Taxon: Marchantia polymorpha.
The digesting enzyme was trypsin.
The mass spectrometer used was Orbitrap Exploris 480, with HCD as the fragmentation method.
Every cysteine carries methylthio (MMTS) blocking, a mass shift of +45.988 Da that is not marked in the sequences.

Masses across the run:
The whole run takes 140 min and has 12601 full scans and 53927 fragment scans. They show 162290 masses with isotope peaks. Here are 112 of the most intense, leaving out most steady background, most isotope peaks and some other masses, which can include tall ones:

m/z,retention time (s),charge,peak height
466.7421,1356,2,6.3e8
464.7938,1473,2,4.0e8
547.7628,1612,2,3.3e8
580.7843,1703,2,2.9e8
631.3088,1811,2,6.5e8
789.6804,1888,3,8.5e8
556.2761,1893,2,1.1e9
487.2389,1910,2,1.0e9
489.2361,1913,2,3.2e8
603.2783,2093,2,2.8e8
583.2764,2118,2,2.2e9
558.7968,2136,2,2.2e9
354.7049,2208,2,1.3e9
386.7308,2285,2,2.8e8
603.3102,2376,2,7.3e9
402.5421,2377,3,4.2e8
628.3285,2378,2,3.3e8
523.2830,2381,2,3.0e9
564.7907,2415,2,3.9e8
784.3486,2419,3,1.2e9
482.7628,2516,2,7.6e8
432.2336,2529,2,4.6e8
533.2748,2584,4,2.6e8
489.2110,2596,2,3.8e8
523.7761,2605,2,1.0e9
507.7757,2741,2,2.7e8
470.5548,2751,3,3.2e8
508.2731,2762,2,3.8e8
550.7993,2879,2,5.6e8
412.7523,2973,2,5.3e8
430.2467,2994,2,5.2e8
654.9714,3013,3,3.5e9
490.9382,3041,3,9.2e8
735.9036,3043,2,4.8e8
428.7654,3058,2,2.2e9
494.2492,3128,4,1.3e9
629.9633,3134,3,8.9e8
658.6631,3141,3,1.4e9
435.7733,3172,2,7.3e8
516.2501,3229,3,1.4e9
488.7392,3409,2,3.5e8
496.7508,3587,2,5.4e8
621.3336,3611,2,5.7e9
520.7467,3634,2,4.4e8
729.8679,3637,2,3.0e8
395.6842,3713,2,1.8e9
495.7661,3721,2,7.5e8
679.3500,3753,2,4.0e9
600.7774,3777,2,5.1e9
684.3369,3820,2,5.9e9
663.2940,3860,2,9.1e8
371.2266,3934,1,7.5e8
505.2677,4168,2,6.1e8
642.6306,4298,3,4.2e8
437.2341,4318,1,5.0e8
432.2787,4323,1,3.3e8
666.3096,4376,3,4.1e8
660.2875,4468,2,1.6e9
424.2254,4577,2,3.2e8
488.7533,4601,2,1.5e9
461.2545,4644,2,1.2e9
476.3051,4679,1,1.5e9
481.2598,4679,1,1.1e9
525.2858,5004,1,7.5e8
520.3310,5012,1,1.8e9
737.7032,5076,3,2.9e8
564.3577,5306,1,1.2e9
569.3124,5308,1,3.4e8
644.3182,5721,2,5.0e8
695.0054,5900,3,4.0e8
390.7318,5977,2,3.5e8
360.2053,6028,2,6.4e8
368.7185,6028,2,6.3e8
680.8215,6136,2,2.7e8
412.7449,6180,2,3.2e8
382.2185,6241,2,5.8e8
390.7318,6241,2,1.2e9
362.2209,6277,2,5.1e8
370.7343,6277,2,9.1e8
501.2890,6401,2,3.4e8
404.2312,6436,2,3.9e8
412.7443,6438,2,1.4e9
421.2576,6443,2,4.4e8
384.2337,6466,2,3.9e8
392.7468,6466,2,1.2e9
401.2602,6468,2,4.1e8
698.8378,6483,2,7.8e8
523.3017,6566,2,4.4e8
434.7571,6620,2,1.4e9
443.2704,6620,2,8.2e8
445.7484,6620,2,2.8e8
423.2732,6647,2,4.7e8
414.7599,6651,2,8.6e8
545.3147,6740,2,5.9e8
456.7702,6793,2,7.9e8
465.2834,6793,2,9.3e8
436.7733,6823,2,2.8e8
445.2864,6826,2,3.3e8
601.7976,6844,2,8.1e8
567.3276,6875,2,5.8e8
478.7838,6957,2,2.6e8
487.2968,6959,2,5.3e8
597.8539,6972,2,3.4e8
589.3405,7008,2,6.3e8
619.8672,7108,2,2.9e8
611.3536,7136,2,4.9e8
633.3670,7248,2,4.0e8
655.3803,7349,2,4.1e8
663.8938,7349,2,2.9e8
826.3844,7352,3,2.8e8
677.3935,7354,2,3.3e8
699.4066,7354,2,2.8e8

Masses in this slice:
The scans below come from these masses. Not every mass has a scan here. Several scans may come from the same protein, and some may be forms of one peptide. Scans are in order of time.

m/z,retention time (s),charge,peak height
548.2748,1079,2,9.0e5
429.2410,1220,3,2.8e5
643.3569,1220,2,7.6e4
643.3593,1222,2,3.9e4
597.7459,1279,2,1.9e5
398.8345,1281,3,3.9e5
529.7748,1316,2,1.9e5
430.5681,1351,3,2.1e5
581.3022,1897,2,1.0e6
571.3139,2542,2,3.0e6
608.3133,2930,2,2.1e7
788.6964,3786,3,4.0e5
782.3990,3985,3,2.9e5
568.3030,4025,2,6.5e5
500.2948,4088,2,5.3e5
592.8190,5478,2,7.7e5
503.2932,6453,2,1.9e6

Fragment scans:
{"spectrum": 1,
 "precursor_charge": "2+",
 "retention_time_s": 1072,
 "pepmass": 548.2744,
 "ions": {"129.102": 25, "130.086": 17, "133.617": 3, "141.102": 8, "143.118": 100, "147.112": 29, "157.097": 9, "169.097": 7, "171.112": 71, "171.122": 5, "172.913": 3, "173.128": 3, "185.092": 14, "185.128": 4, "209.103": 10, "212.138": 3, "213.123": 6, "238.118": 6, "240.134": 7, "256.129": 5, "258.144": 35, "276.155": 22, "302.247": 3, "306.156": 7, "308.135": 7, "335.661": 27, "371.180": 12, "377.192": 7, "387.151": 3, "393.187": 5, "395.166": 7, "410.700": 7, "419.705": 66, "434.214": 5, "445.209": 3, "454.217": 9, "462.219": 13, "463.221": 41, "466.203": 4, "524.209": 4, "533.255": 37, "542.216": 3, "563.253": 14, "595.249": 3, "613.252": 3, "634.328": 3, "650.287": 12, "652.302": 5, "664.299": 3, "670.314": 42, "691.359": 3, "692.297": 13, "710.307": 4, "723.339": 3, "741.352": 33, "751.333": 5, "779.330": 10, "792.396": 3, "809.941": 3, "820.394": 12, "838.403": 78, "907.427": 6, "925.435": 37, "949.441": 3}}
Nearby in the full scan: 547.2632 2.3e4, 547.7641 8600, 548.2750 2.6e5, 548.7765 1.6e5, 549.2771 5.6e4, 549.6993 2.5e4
Candidates: {"GLSPAHAGEEK": 0.99}
Protein: Phosphate transporter (AXG93_138s1020, A0A176VNG2)
Ion assignments:
143.118: a(2)+
838.403: y(8)+
171.112: b(2)+
419.705: y(8)++
670.314: y(6)+
463.221: y(9)++
925.435: y(9)+
533.255: y(5)+
258.144: b(3)+
741.352: y(7)+
147.112: y(1)+
335.661: y(6)++
129.102: y(1)-H2O+
276.155: y(2)+
130.086: y(1)-NH3+
563.253: PAHAGE internal
185.092: SP internal
462.219: y(4)+
371.180: y(7)++
820.394: b(9)+
209.103: AH internal
157.097: SP-CO internal
454.217: y(9)-H2O++
141.102: PA-CO internal
410.700: b(9)++
240.134: b(3)-H2O+
169.097: PA internal
306.156: PAH internal
377.192: PAHA internal
395.166: HAGE internal
907.427: y(9)-H2O+
238.118: SPA-H2O internal
652.302: y(6)-H2O+
256.129: SPA internal
393.187: SPAH internal
434.214: PAHAG internal
634.328: b(7)+
723.339: y(7)-H2O+
792.396: a(9)+
949.441: b(10)+
387.151: AGEE internal

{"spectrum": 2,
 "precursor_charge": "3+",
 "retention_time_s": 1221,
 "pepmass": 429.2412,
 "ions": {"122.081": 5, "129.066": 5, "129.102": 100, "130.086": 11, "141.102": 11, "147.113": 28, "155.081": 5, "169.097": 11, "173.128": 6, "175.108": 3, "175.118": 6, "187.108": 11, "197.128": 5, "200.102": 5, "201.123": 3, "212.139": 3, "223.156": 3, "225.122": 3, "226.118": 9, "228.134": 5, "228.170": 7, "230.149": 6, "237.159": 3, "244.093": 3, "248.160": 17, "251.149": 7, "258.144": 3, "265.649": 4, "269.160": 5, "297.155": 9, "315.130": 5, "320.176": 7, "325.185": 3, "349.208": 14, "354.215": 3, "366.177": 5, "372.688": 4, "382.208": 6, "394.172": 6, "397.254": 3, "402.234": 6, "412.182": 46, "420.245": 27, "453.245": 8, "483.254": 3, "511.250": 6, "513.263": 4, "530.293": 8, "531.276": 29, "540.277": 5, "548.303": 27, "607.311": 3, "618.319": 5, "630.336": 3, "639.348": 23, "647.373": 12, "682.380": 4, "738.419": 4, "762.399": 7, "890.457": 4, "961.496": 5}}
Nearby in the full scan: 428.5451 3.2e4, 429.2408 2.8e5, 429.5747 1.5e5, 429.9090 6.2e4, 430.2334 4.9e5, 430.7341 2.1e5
Candidates: {"VKPAGADVQATTK": 0.99}
Protein: YbaK/aminoacyl-tRNA synthetase-associated domain-containing protein (Mp_5g24570, A0AAF6BLV8)
Ion assignments:
129.102: y(1)-H2O+
412.182: PAGAD internal
531.276: y(5)-NH3+
147.113: y(1)+
548.303: y(5)+
420.245: y(4)+
639.348: b(7)+
248.160: y(2)+
349.208: y(3)+
647.373: y(6)+
141.102: PA-CO internal
169.097: PA internal
130.086: y(1)-NH3+
226.118: PAG internal
297.155: PAGA internal
530.293: y(5)-H2O+
762.399: y(7)+
228.170: b(2)+
320.176: b(7)++
402.234: y(4)-H2O+
230.149: y(2)-H2O+
511.250: PAGADV internal
315.130: AGAD internal
200.102: QA internal
961.496: y(10)+
129.066: AG internal
228.134: VQ internal
265.649: y(5)-H2O++
890.457: y(9)+
738.419: b(8)+
244.093: GAD internal
175.108: y(3)++
354.215: KPAG internal

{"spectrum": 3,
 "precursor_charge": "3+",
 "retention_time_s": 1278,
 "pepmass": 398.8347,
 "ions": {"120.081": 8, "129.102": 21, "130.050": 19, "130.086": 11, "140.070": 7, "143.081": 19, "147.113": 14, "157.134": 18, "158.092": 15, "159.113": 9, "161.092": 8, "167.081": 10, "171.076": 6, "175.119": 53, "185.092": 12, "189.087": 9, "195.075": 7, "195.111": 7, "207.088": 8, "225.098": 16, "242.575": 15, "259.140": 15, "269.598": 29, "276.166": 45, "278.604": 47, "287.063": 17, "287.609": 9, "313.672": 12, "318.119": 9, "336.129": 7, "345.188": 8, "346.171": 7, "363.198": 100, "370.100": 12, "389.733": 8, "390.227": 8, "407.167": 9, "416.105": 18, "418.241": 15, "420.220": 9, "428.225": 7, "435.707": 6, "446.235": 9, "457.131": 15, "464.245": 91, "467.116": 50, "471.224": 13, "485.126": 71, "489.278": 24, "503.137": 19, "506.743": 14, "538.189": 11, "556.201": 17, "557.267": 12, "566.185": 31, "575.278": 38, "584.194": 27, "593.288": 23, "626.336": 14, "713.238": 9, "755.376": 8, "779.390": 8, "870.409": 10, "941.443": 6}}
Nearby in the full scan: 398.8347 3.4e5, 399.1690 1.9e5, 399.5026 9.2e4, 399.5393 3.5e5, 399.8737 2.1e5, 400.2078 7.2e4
Candidates: {"ECHSVETSTR": 0.99}
Protein: Uncharacterized protein (Mp_3g13500, A0AAF6B0F5)
Ion assignments:
363.198: y(3)+
464.245: y(4)+
485.126: b(4)-H2O+
175.119: y(1)+
276.166: y(2)+
575.278: y(5)-H2O+
584.194: b(5)-H2O+
593.288: y(5)+
503.137: b(4)+
416.105: b(3)+
287.063: CH internal
225.098: HS internal
158.092: y(1)-NH3+
259.140: y(2)-NH3+
189.087: TS internal
713.238: b(6)-H2O+
446.235: y(4)-H2O+
345.188: y(3)-H2O+
207.088: HS-H2O internal
779.390: y(7)+
161.092: TS-CO internal
346.171: y(3)-NH3+
171.076: TS-H2O internal
Further peaks fit a co-eluting peptide: LAAADEHAAATR, 3+, precursor 399.54. Ions: y(4)+ 418.241, y(5)+ 489.278, y(6)+ 626.336, y(7)+ 755.376, y(8)+ 870.409, y(9)+ 941.443

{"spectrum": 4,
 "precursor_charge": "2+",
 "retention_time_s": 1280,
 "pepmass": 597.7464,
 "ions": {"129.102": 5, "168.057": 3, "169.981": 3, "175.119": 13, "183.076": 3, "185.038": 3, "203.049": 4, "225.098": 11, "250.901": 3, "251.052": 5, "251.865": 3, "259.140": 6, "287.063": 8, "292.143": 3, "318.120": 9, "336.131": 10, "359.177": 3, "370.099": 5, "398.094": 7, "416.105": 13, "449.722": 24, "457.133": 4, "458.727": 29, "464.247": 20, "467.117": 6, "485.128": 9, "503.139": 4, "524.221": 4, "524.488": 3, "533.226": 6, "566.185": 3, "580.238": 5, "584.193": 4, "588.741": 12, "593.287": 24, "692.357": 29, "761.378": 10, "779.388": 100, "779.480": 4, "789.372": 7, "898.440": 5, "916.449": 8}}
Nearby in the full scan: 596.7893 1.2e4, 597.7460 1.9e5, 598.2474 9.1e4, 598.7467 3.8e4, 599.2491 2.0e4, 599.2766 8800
Same neutral mass as scan 3, in a different charge state and at about the same time. The peaks in common include scan 3's b(3)+, b(4)+, y(1)+, y(4)+, y(5)+ and y(7)+.
Candidates: {"ECHSVETSTR": 0.99}
Protein: Uncharacterized protein (Mp_3g13500, A0AAF6B0F5)
Ion assignments:
779.388: y(7)+
692.357: y(6)+
458.727: y(8)++
593.287: y(5)+
449.722: y(8)-H2O++
464.247: y(4)+
416.105: b(3)+
175.119: y(1)+
588.741: parent-H2O++
225.098: HS internal
761.378: y(7)-H2O+
485.128: b(4)-H2O+
287.063: CH internal
916.449: y(8)+
398.094: b(3)-H2O+
533.226: y(9)++
259.140: y(2)-NH3+
251.052: a(2)+
898.440: y(8)-H2O+
524.221: y(9)-H2O++
503.139: b(4)+
584.193: b(5)-H2O+

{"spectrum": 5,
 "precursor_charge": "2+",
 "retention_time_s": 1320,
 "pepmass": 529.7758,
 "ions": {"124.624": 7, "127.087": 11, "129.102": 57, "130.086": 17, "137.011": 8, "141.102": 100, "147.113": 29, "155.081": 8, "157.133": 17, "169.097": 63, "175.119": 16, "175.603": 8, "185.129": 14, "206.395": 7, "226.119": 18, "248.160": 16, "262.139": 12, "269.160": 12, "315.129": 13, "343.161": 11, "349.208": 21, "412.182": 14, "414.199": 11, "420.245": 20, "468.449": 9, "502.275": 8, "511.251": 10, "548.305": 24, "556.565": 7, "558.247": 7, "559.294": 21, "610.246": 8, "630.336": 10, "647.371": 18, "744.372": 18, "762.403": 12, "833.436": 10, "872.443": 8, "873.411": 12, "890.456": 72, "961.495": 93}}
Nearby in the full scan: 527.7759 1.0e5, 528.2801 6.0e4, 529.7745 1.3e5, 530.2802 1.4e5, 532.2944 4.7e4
Compared with scan 2, the neutral mass is about 227.16 Da lighter. The peaks in common include scan 2's y(2)+, y(3)+, y(4)+, y(5)+, y(6)+, y(7)+, y(9)+ and y(10)+. Moved by the same mass: that scan's b(7)+ to 412.182 (b(5)+ here), b(8)+ to 511.251 (b(6)+ here).
Candidates: {"PAGADVQATTK": 0.99}
Protein: YbaK/aminoacyl-tRNA synthetase-associated domain-containing protein (Mp_5g24570, A0AAF6BLV8)
Ion assignments:
141.102: a(2)+
961.495: y(10)+
890.456: y(9)+
169.097: b(2)+
129.102: y(1)-H2O+
147.113: y(1)+
548.305: y(5)+
349.208: y(3)+
420.245: y(4)+
647.371: y(6)+
226.119: b(3)+
130.086: y(1)-NH3+
248.160: y(2)+
412.182: b(5)+
315.129: AGAD internal
762.403: y(7)+
414.199: ADVQ internal
343.161: DVQ internal
833.436: y(8)+
511.251: b(6)+
872.443: y(9)-H2O+

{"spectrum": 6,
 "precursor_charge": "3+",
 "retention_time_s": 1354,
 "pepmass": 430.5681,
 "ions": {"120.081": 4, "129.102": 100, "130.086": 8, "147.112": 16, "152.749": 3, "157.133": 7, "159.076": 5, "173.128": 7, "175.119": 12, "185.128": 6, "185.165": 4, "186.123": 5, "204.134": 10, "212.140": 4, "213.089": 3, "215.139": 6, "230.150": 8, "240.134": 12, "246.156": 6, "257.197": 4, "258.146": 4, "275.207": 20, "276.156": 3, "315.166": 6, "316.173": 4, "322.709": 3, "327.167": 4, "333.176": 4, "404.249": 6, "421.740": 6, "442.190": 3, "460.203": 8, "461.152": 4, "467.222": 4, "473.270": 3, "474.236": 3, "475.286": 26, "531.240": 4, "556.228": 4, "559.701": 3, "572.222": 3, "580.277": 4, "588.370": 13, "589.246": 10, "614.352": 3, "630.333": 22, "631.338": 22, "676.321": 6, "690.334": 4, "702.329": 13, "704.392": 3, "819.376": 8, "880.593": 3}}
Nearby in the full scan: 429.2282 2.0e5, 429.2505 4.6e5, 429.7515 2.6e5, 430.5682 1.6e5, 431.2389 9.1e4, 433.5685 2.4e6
Candidates: {"KSEDELIAEKK": 0.99}
Protein: malate dehydrogenase (NADP(+)) (MARPO_0031s0108, A0A2R6X7Q8)
Ion assignments:
129.102: y(1)-H2O+
475.286: y(4)+
275.207: y(2)+
147.112: y(1)+
702.329: b(6)+
588.370: y(5)+
589.246: b(5)+
130.086: y(1)-NH3+
460.203: b(4)+
404.249: y(3)+
461.152: SEDE internal
327.167: b(3)-H2O+
257.197: y(2)-H2O+
572.222: b(5)-NH3+
473.270: y(8)++
442.190: b(4)-H2O+

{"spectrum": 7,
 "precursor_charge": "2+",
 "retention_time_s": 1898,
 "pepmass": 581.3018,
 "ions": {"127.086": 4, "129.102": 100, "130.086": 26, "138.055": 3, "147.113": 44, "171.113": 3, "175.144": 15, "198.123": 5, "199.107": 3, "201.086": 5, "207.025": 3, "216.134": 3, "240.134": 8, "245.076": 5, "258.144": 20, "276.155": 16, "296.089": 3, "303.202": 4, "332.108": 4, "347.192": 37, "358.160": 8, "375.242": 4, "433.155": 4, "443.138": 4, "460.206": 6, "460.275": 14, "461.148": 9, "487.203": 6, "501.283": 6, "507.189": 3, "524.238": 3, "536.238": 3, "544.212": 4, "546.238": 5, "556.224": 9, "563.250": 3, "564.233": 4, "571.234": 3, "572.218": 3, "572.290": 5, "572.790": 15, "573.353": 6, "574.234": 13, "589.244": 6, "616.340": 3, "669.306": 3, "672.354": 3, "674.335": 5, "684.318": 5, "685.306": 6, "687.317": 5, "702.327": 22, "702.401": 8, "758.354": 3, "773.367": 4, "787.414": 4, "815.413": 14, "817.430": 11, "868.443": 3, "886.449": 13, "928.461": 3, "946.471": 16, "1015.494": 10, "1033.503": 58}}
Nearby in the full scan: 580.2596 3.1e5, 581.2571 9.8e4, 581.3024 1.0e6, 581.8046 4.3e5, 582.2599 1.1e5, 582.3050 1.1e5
Compared with scan 6, the neutral mass is about 128.09 Da lighter. The peaks in common include scan 6's b(4)+, b(5)+, b(6)+ and y(1)+. Shifted by that mass: that scan's y(3)+ to 276.155 (y(2)+ here), y(4)+ to 347.192 (y(3)+ here), y(5)+ to 460.275 (y(4)+ here).
Candidates: {"KSEDELIAEK": 0.99}
Protein: malate dehydrogenase (NADP(+)) (MARPO_0031s0108, A0A2R6X7Q8)
Ion assignments:
129.102: y(1)-H2O+
1033.503: y(9)+
147.113: y(1)+
347.192: y(3)+
130.086: y(1)-NH3+
702.327: b(6)+
258.144: y(2)-H2O+
276.155: y(2)+
946.471: y(8)+
572.790: parent-NH3++
815.413: b(7)+
460.275: y(4)+
886.449: b(8)+
817.430: y(7)+
1015.494: b(9)+
461.148: SEDE internal
358.160: DEL internal
702.401: y(6)+
460.206: b(4)+
685.306: b(6)-NH3+
487.203: EDEL internal
589.244: b(5)+
674.335: a(6)+
198.123: b(2)-H2O+
245.076: ED internal
201.086: AE internal
684.318: b(6)-H2O+
332.108: SED internal
787.414: a(7)+
928.461: y(8)-H2O+
571.234: b(5)-H2O+
572.218: b(5)-NH3+
868.443: b(8)-H2O+
199.107: b(2)-NH3+
216.134: b(2)+

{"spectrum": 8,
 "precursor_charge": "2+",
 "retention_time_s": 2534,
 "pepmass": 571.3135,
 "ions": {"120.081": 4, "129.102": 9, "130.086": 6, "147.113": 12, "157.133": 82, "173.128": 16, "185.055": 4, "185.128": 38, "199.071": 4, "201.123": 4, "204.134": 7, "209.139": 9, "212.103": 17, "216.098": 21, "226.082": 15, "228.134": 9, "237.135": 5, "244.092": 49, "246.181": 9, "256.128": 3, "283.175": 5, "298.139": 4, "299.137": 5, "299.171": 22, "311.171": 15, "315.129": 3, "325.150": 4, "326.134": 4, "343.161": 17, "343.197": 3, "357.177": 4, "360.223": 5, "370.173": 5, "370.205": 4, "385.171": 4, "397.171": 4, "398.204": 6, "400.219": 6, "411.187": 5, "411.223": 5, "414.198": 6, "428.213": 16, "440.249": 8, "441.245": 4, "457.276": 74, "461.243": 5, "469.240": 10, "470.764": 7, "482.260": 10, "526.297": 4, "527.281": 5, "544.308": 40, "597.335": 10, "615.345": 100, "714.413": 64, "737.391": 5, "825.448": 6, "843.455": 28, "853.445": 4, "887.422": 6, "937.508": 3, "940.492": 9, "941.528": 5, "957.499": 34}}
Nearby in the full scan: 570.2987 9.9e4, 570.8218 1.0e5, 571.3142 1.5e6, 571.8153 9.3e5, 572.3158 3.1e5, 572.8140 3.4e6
Candidates: {"ALNEVASPNVK": 0.99}
Protein: malate dehydrogenase (NADP(+)) (MARPO_0031s0108, A0A2R6X7Q8)
Ion assignments:
615.345: y(6)+
157.133: a(2)+
457.276: y(4)+
714.413: y(7)+
244.092: NE internal
544.308: y(5)+
185.128: b(2)+
957.499: y(9)+
843.455: y(8)+
299.171: b(3)+
216.098: NE-CO internal
212.103: PN internal
343.161: NEV internal
428.213: b(4)+
226.082: NE-H2O internal
311.171: PNV internal
147.113: y(1)+
597.335: y(6)-H2O+
246.181: y(2)+
228.134: LN internal
129.102: y(1)-H2O+
440.249: y(4)-NH3+
825.448: y(8)-H2O+
400.219: a(4)+
398.204: SPNV internal
130.086: y(1)-NH3+
414.198: NEVA internal
370.173: ASPN internal
527.281: b(5)+
411.187: b(4)-NH3+
360.223: y(3)+
299.137: SPN internal
357.177: LNE internal
526.297: y(5)-H2O+
325.150: NEV-H2O internal
256.128: ASP internal
343.197: y(3)-NH3+

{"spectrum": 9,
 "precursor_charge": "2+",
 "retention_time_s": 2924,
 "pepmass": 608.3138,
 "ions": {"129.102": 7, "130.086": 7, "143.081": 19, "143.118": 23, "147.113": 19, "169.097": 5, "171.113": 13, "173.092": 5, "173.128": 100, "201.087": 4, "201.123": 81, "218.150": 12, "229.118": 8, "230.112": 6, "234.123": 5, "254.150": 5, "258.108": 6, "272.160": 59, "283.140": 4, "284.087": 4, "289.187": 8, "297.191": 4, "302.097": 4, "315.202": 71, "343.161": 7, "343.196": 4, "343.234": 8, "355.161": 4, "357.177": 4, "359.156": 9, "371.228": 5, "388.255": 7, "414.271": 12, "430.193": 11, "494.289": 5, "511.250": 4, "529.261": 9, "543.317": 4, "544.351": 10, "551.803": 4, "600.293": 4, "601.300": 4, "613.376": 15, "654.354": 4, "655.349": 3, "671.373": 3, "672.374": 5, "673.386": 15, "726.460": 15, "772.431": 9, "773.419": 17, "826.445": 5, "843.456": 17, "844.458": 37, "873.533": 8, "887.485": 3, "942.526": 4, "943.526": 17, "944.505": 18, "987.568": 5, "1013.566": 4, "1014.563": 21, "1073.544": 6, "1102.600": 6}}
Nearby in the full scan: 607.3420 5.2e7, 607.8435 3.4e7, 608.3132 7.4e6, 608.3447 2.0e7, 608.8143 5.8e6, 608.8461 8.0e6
Candidates: none found
Some peaks fit a peptide that may have been co-isolated: SLAVATQEVPAK, 2+, precursor 607.34. Ions: y(1)+ 147.113, b(2)+ 201.123, y(2)+ 218.150, b(3)+ 272.160, y(3)+ 315.202, b(4)+ 371.228, y(4)+ 414.271, b(6)+ 543.317, b(7)+ 671.373, y(8)+ 843.456, y(9)+ 942.526, y(10)+ 1013.566

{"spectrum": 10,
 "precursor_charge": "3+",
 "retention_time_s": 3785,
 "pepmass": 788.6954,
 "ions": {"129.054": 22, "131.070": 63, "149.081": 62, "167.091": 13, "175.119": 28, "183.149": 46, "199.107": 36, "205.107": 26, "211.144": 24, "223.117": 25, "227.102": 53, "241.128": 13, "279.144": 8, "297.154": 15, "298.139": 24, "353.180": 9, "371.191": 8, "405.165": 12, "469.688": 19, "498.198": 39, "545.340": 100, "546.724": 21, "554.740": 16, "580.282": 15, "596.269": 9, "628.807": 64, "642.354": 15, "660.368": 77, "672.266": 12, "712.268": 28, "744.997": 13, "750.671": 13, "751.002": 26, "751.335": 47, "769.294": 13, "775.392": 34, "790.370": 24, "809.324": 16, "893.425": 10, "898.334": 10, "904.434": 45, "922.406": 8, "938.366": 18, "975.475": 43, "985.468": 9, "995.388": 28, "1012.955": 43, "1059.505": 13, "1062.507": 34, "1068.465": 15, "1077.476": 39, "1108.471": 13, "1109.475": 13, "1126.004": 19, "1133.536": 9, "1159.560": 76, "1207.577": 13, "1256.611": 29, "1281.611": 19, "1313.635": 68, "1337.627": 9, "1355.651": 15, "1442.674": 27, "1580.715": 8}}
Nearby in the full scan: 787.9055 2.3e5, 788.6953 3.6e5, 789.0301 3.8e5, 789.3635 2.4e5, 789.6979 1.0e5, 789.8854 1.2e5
Candidates: {"LPEAENMHEGPPSAEDN[+0.9840]GTLVR": 0.99}
Protein: Phosphate transporter (AXG93_138s1020, A0A176VNG2)
Ion assignments:
545.340: y(5)+
660.368: y(6)+
1159.560: y(11)+
1313.635: y(13)+
628.807: y(12)++
227.102: PE internal
751.335: y(21)+++ 13C
183.149: a(2)+
904.434: y(8)+
1012.955: y(19)++
975.475: y(9)+
1077.476: y(20)++
199.107: PE-CO internal
775.392: y(7)+
1062.507: y(10)+
1256.611: y(12)+
175.119: y(1)+
1442.674: y(14)+
751.002: y(21)+++
298.139: PEA internal
211.144: b(2)+
790.370: y(15)++
1126.004: y(21)++
554.740: b(10)++
580.282: y(11)++
1068.465: y(20)-H2O++
642.354: y(6)-H2O+
1109.475: b(10)+ 13C
1108.471: b(10)+
672.266: PEAENM internal
353.180: PPSA internal
922.406: b(8)+

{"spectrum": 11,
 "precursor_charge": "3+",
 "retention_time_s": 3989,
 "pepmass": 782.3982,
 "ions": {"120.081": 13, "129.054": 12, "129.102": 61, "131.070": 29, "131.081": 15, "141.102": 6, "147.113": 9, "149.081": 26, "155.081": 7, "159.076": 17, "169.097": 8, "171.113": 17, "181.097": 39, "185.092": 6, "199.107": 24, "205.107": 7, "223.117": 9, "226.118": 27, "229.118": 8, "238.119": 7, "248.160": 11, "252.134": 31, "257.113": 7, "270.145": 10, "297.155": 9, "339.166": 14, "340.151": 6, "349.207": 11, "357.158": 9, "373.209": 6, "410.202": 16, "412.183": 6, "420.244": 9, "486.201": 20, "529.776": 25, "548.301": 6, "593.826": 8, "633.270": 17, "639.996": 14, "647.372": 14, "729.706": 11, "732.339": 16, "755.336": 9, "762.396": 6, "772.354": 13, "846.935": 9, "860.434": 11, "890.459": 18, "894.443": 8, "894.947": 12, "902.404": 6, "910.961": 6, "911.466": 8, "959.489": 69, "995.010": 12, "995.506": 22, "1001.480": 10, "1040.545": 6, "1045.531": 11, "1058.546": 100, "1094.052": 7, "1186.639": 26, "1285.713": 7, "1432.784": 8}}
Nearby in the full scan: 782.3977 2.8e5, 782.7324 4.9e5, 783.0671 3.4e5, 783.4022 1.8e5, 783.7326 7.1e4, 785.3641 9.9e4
Against scan 2, this peptide measures about 1059.47 Da heavier. The peaks in common include scan 2's y(1)+, y(2)+, y(3)+, y(4)+, y(5)+, y(6)+, y(7)+ and y(9)+.
Candidates: {"ASPTAPQMEFVKPAGADVQATTK": 0.99}
Protein: YbaK/aminoacyl-tRNA synthetase-associated domain-containing protein (Mp_5g24570, A0AAF6BLV8)
Ion assignments:
1058.546: y(11)+
959.489: y(18)++
129.102: y(1)-H2O+
181.097: PT-H2O internal
252.134: PTA-H2O internal
226.118: PQ internal
1186.639: y(12)+
529.776: y(11)++
199.107: PT internal
995.506: y(19)++ 13C
486.201: PQME internal
890.459: y(9)+
633.270: PQMEF internal
159.076: b(2)+
171.113: PT-CO internal
410.202: b(5)-H2O+
732.339: PQMEFV internal
131.081: a(2)+
647.372: y(6)+
339.166: b(4)-H2O+
120.081: imm F
995.010: y(19)++
248.160: y(2)+
349.207: y(3)+
1045.531: y(20)++
729.706: y(21)+++
270.145: PTA internal
147.113: y(1)+
357.158: PQM internal
846.935: y(16)++
297.155: APQ internal
420.244: y(4)+
593.826: y(12)++
911.466: y(17)++ 13C
1432.784: y(14)+
169.097: AP internal
238.119: b(3)-H2O+
1094.052: y(21)++
1285.713: y(13)+
1040.545: y(11)-H2O+
762.396: y(7)+
910.961: y(17)++
548.301: y(5)+
185.092: SP internal
141.102: AP-CO internal
412.183: PAGAD internal

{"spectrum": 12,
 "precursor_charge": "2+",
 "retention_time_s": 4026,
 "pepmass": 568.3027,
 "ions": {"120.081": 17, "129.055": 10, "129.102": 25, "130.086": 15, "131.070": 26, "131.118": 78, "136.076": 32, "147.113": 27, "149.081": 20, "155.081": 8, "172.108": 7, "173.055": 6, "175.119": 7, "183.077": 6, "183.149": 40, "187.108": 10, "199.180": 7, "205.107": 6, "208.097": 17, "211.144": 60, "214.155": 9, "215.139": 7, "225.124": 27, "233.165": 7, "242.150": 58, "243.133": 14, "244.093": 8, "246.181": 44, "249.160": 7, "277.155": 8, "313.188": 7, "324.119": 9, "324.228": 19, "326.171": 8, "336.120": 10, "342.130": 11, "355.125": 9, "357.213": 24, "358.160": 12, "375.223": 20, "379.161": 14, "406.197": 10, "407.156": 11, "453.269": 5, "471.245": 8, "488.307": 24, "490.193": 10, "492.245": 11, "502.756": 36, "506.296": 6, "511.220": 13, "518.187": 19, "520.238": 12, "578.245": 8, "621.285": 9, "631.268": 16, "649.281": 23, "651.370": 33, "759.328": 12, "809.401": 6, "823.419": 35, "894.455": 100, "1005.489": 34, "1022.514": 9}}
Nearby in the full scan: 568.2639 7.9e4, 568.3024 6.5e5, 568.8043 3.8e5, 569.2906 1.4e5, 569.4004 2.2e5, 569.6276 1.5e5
Candidates: {"IQAGDYLEVK": 0.99}
Protein: FAD-binding PCMH-type domain-containing protein (MARPO_0013s0153, A0A2R6XIP6)
Ion assignments:
894.455: y(8)+
242.150: b(2)+
246.181: y(2)+
502.756: y(9)-H2O++
823.419: y(7)+
1005.489: y(9)-NH3+
651.370: y(5)+
136.076: imm Y
225.124: b(2)-NH3+
147.113: y(1)+
129.102: y(1)-H2O+
357.213: y(3)-H2O+
488.307: y(4)+
375.223: y(3)+
631.268: b(6)-NH3+
130.086: y(1)-NH3+
243.133: LE internal
407.156: AGDY internal
406.197: YLE internal
336.120: GDY internal
214.155: a(2)+
1022.514: y(9)+
244.093: AGD internal
277.155: YL internal
313.188: b(3)+
215.139: LE-CO internal
249.160: YL-CO internal
173.055: GD internal

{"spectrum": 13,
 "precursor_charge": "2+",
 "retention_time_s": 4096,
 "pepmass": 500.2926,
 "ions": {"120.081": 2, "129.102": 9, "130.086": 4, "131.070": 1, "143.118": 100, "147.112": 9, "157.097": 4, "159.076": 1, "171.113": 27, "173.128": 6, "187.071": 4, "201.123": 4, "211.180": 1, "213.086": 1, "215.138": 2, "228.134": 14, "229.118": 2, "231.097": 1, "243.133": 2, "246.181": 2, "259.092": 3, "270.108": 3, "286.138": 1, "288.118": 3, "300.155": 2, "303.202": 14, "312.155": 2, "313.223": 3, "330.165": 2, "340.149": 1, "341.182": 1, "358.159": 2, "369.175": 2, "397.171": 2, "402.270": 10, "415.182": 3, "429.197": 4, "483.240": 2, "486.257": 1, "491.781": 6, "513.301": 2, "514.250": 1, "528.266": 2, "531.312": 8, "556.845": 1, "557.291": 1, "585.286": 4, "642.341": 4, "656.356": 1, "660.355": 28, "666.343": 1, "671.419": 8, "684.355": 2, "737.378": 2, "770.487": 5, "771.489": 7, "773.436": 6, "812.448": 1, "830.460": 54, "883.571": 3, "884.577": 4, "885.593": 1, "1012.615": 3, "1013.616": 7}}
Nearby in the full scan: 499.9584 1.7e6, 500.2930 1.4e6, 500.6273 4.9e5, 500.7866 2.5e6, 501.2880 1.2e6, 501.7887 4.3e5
Candidates: no peptide assigned
Some peaks fit a peptide that may have been co-isolated: VGETVELVGLRPTK, 3+, precursor 499.96. Ions: y(1)+ 147.112, b(2)+ 157.097, b(3)+ 286.138, b(5)+ 486.257, y(6)+ 671.419, y(7)+ 770.487, y(8)+ 883.571, y(9)+ 1012.615

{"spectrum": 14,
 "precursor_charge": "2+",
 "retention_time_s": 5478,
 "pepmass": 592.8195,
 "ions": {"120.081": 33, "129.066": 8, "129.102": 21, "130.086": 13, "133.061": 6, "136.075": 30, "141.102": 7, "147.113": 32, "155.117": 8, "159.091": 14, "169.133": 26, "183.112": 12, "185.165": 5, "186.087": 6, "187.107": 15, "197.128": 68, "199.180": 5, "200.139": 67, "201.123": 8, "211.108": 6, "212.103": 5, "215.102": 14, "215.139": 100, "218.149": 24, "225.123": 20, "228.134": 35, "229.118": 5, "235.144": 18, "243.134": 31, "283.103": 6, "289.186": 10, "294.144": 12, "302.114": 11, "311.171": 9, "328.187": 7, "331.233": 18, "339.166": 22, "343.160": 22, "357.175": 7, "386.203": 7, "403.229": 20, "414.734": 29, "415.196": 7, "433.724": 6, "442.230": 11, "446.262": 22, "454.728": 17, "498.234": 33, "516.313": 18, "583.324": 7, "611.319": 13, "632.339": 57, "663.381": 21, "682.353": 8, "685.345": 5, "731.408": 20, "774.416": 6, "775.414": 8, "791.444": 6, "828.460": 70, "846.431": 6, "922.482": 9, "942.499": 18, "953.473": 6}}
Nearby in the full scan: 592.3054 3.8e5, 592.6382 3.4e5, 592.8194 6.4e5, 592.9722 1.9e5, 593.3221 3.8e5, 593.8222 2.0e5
Candidates: {"ELNPVWDLAK": 0.99}
Protein: Amine oxidase domain-containing protein (AXG93_1988s1270, A0A176VX22)
Ion assignments:
215.139: a(2)+
828.460: y(7)+
197.128: PV internal
200.139: y(2)-H2O+
632.339: y(5)+
228.134: LN internal
498.234: PVWD internal
147.113: y(1)+
243.134: b(2)+
414.734: y(7)++
169.133: PV-CO internal
218.149: y(2)+
339.166: b(3)-H2O+
446.262: y(4)+
129.102: y(1)-H2O+
225.123: b(2)-H2O+
731.408: y(6)+
942.499: y(8)+
331.233: y(3)+
159.091: imm W
611.319: PVWDL internal
130.086: y(1)-NH3+
302.114: WD internal
311.171: NPV internal
201.123: y(2)-NH3+
682.353: PVWDLA internal
357.175: b(3)+
415.196: WDL internal
229.118: DL internal
212.103: NP internal

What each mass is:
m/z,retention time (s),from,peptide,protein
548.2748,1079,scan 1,GLSPAHAGEEK,Phosphate transporter (A0A176VNG2)
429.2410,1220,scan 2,VKPAGADVQATTK,YbaK/aminoacyl-tRNA synthetase-associated domain-containing protein (A0AAF6BLV8)
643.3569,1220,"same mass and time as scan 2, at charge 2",VKPAGADVQATTK,YbaK/aminoacyl-tRNA synthetase-associated domain-containing protein (A0AAF6BLV8)
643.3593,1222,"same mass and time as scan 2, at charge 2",VKPAGADVQATTK,YbaK/aminoacyl-tRNA synthetase-associated domain-containing protein (A0AAF6BLV8)
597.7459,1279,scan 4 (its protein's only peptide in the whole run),ECHSVETSTR,Uncharacterized protein (A0AAF6B0F5) (rests on one peptide)
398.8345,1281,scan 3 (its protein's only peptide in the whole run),ECHSVETSTR,Uncharacterized protein (A0AAF6B0F5) (rests on one peptide)
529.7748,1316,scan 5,PAGADVQATTK,YbaK/aminoacyl-tRNA synthetase-associated domain-containing protein (A0AAF6BLV8)
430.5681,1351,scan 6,KSEDELIAEKK,malate dehydrogenase (NADP(+)) (A0A2R6X7Q8)
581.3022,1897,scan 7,KSEDELIAEK,malate dehydrogenase (NADP(+)) (A0A2R6X7Q8)
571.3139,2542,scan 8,ALNEVASPNVK,malate dehydrogenase (NADP(+)) (A0A2R6X7Q8)
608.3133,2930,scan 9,not assigned,-
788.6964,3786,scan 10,LPEAENMHEGPPSAEDN[+0.9840]GTLVR,Phosphate transporter (A0A176VNG2)
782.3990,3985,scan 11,ASPTAPQMEFVKPAGADVQATTK,YbaK/aminoacyl-tRNA synthetase-associated domain-containing protein (A0AAF6BLV8)
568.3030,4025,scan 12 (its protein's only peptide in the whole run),IQAGDYLEVK,FAD-binding PCMH-type domain-containing protein (A0A2R6XIP6) (rests on one peptide)
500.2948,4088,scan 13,not assigned,-
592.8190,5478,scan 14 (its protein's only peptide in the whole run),ELNPVWDLAK,Amine oxidase domain-containing protein (A0A176VX22) (rests on one peptide)
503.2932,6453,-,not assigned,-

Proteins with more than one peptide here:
- Scans 1 and 10: 2 peptides of Phosphate transporter (AXG93_138s1020, A0A176VNG2). These scans cover residues 362-394 of its 873 residues.
- Scans 2, 5 and 11: 3 peptides of YbaK/aminoacyl-tRNA synthetase-associated domain-containing protein (Mp_5g24570, A0AAF6BLV8). These scans cover residues 230-252 of its 328 residues.
- Scans 6, 7 and 8: 3 peptides of malate dehydrogenase (NADP(+)) (MARPO_0031s0108, A0A2R6X7Q8). These scans cover residues 446-456 and 643-653 of its 678 residues.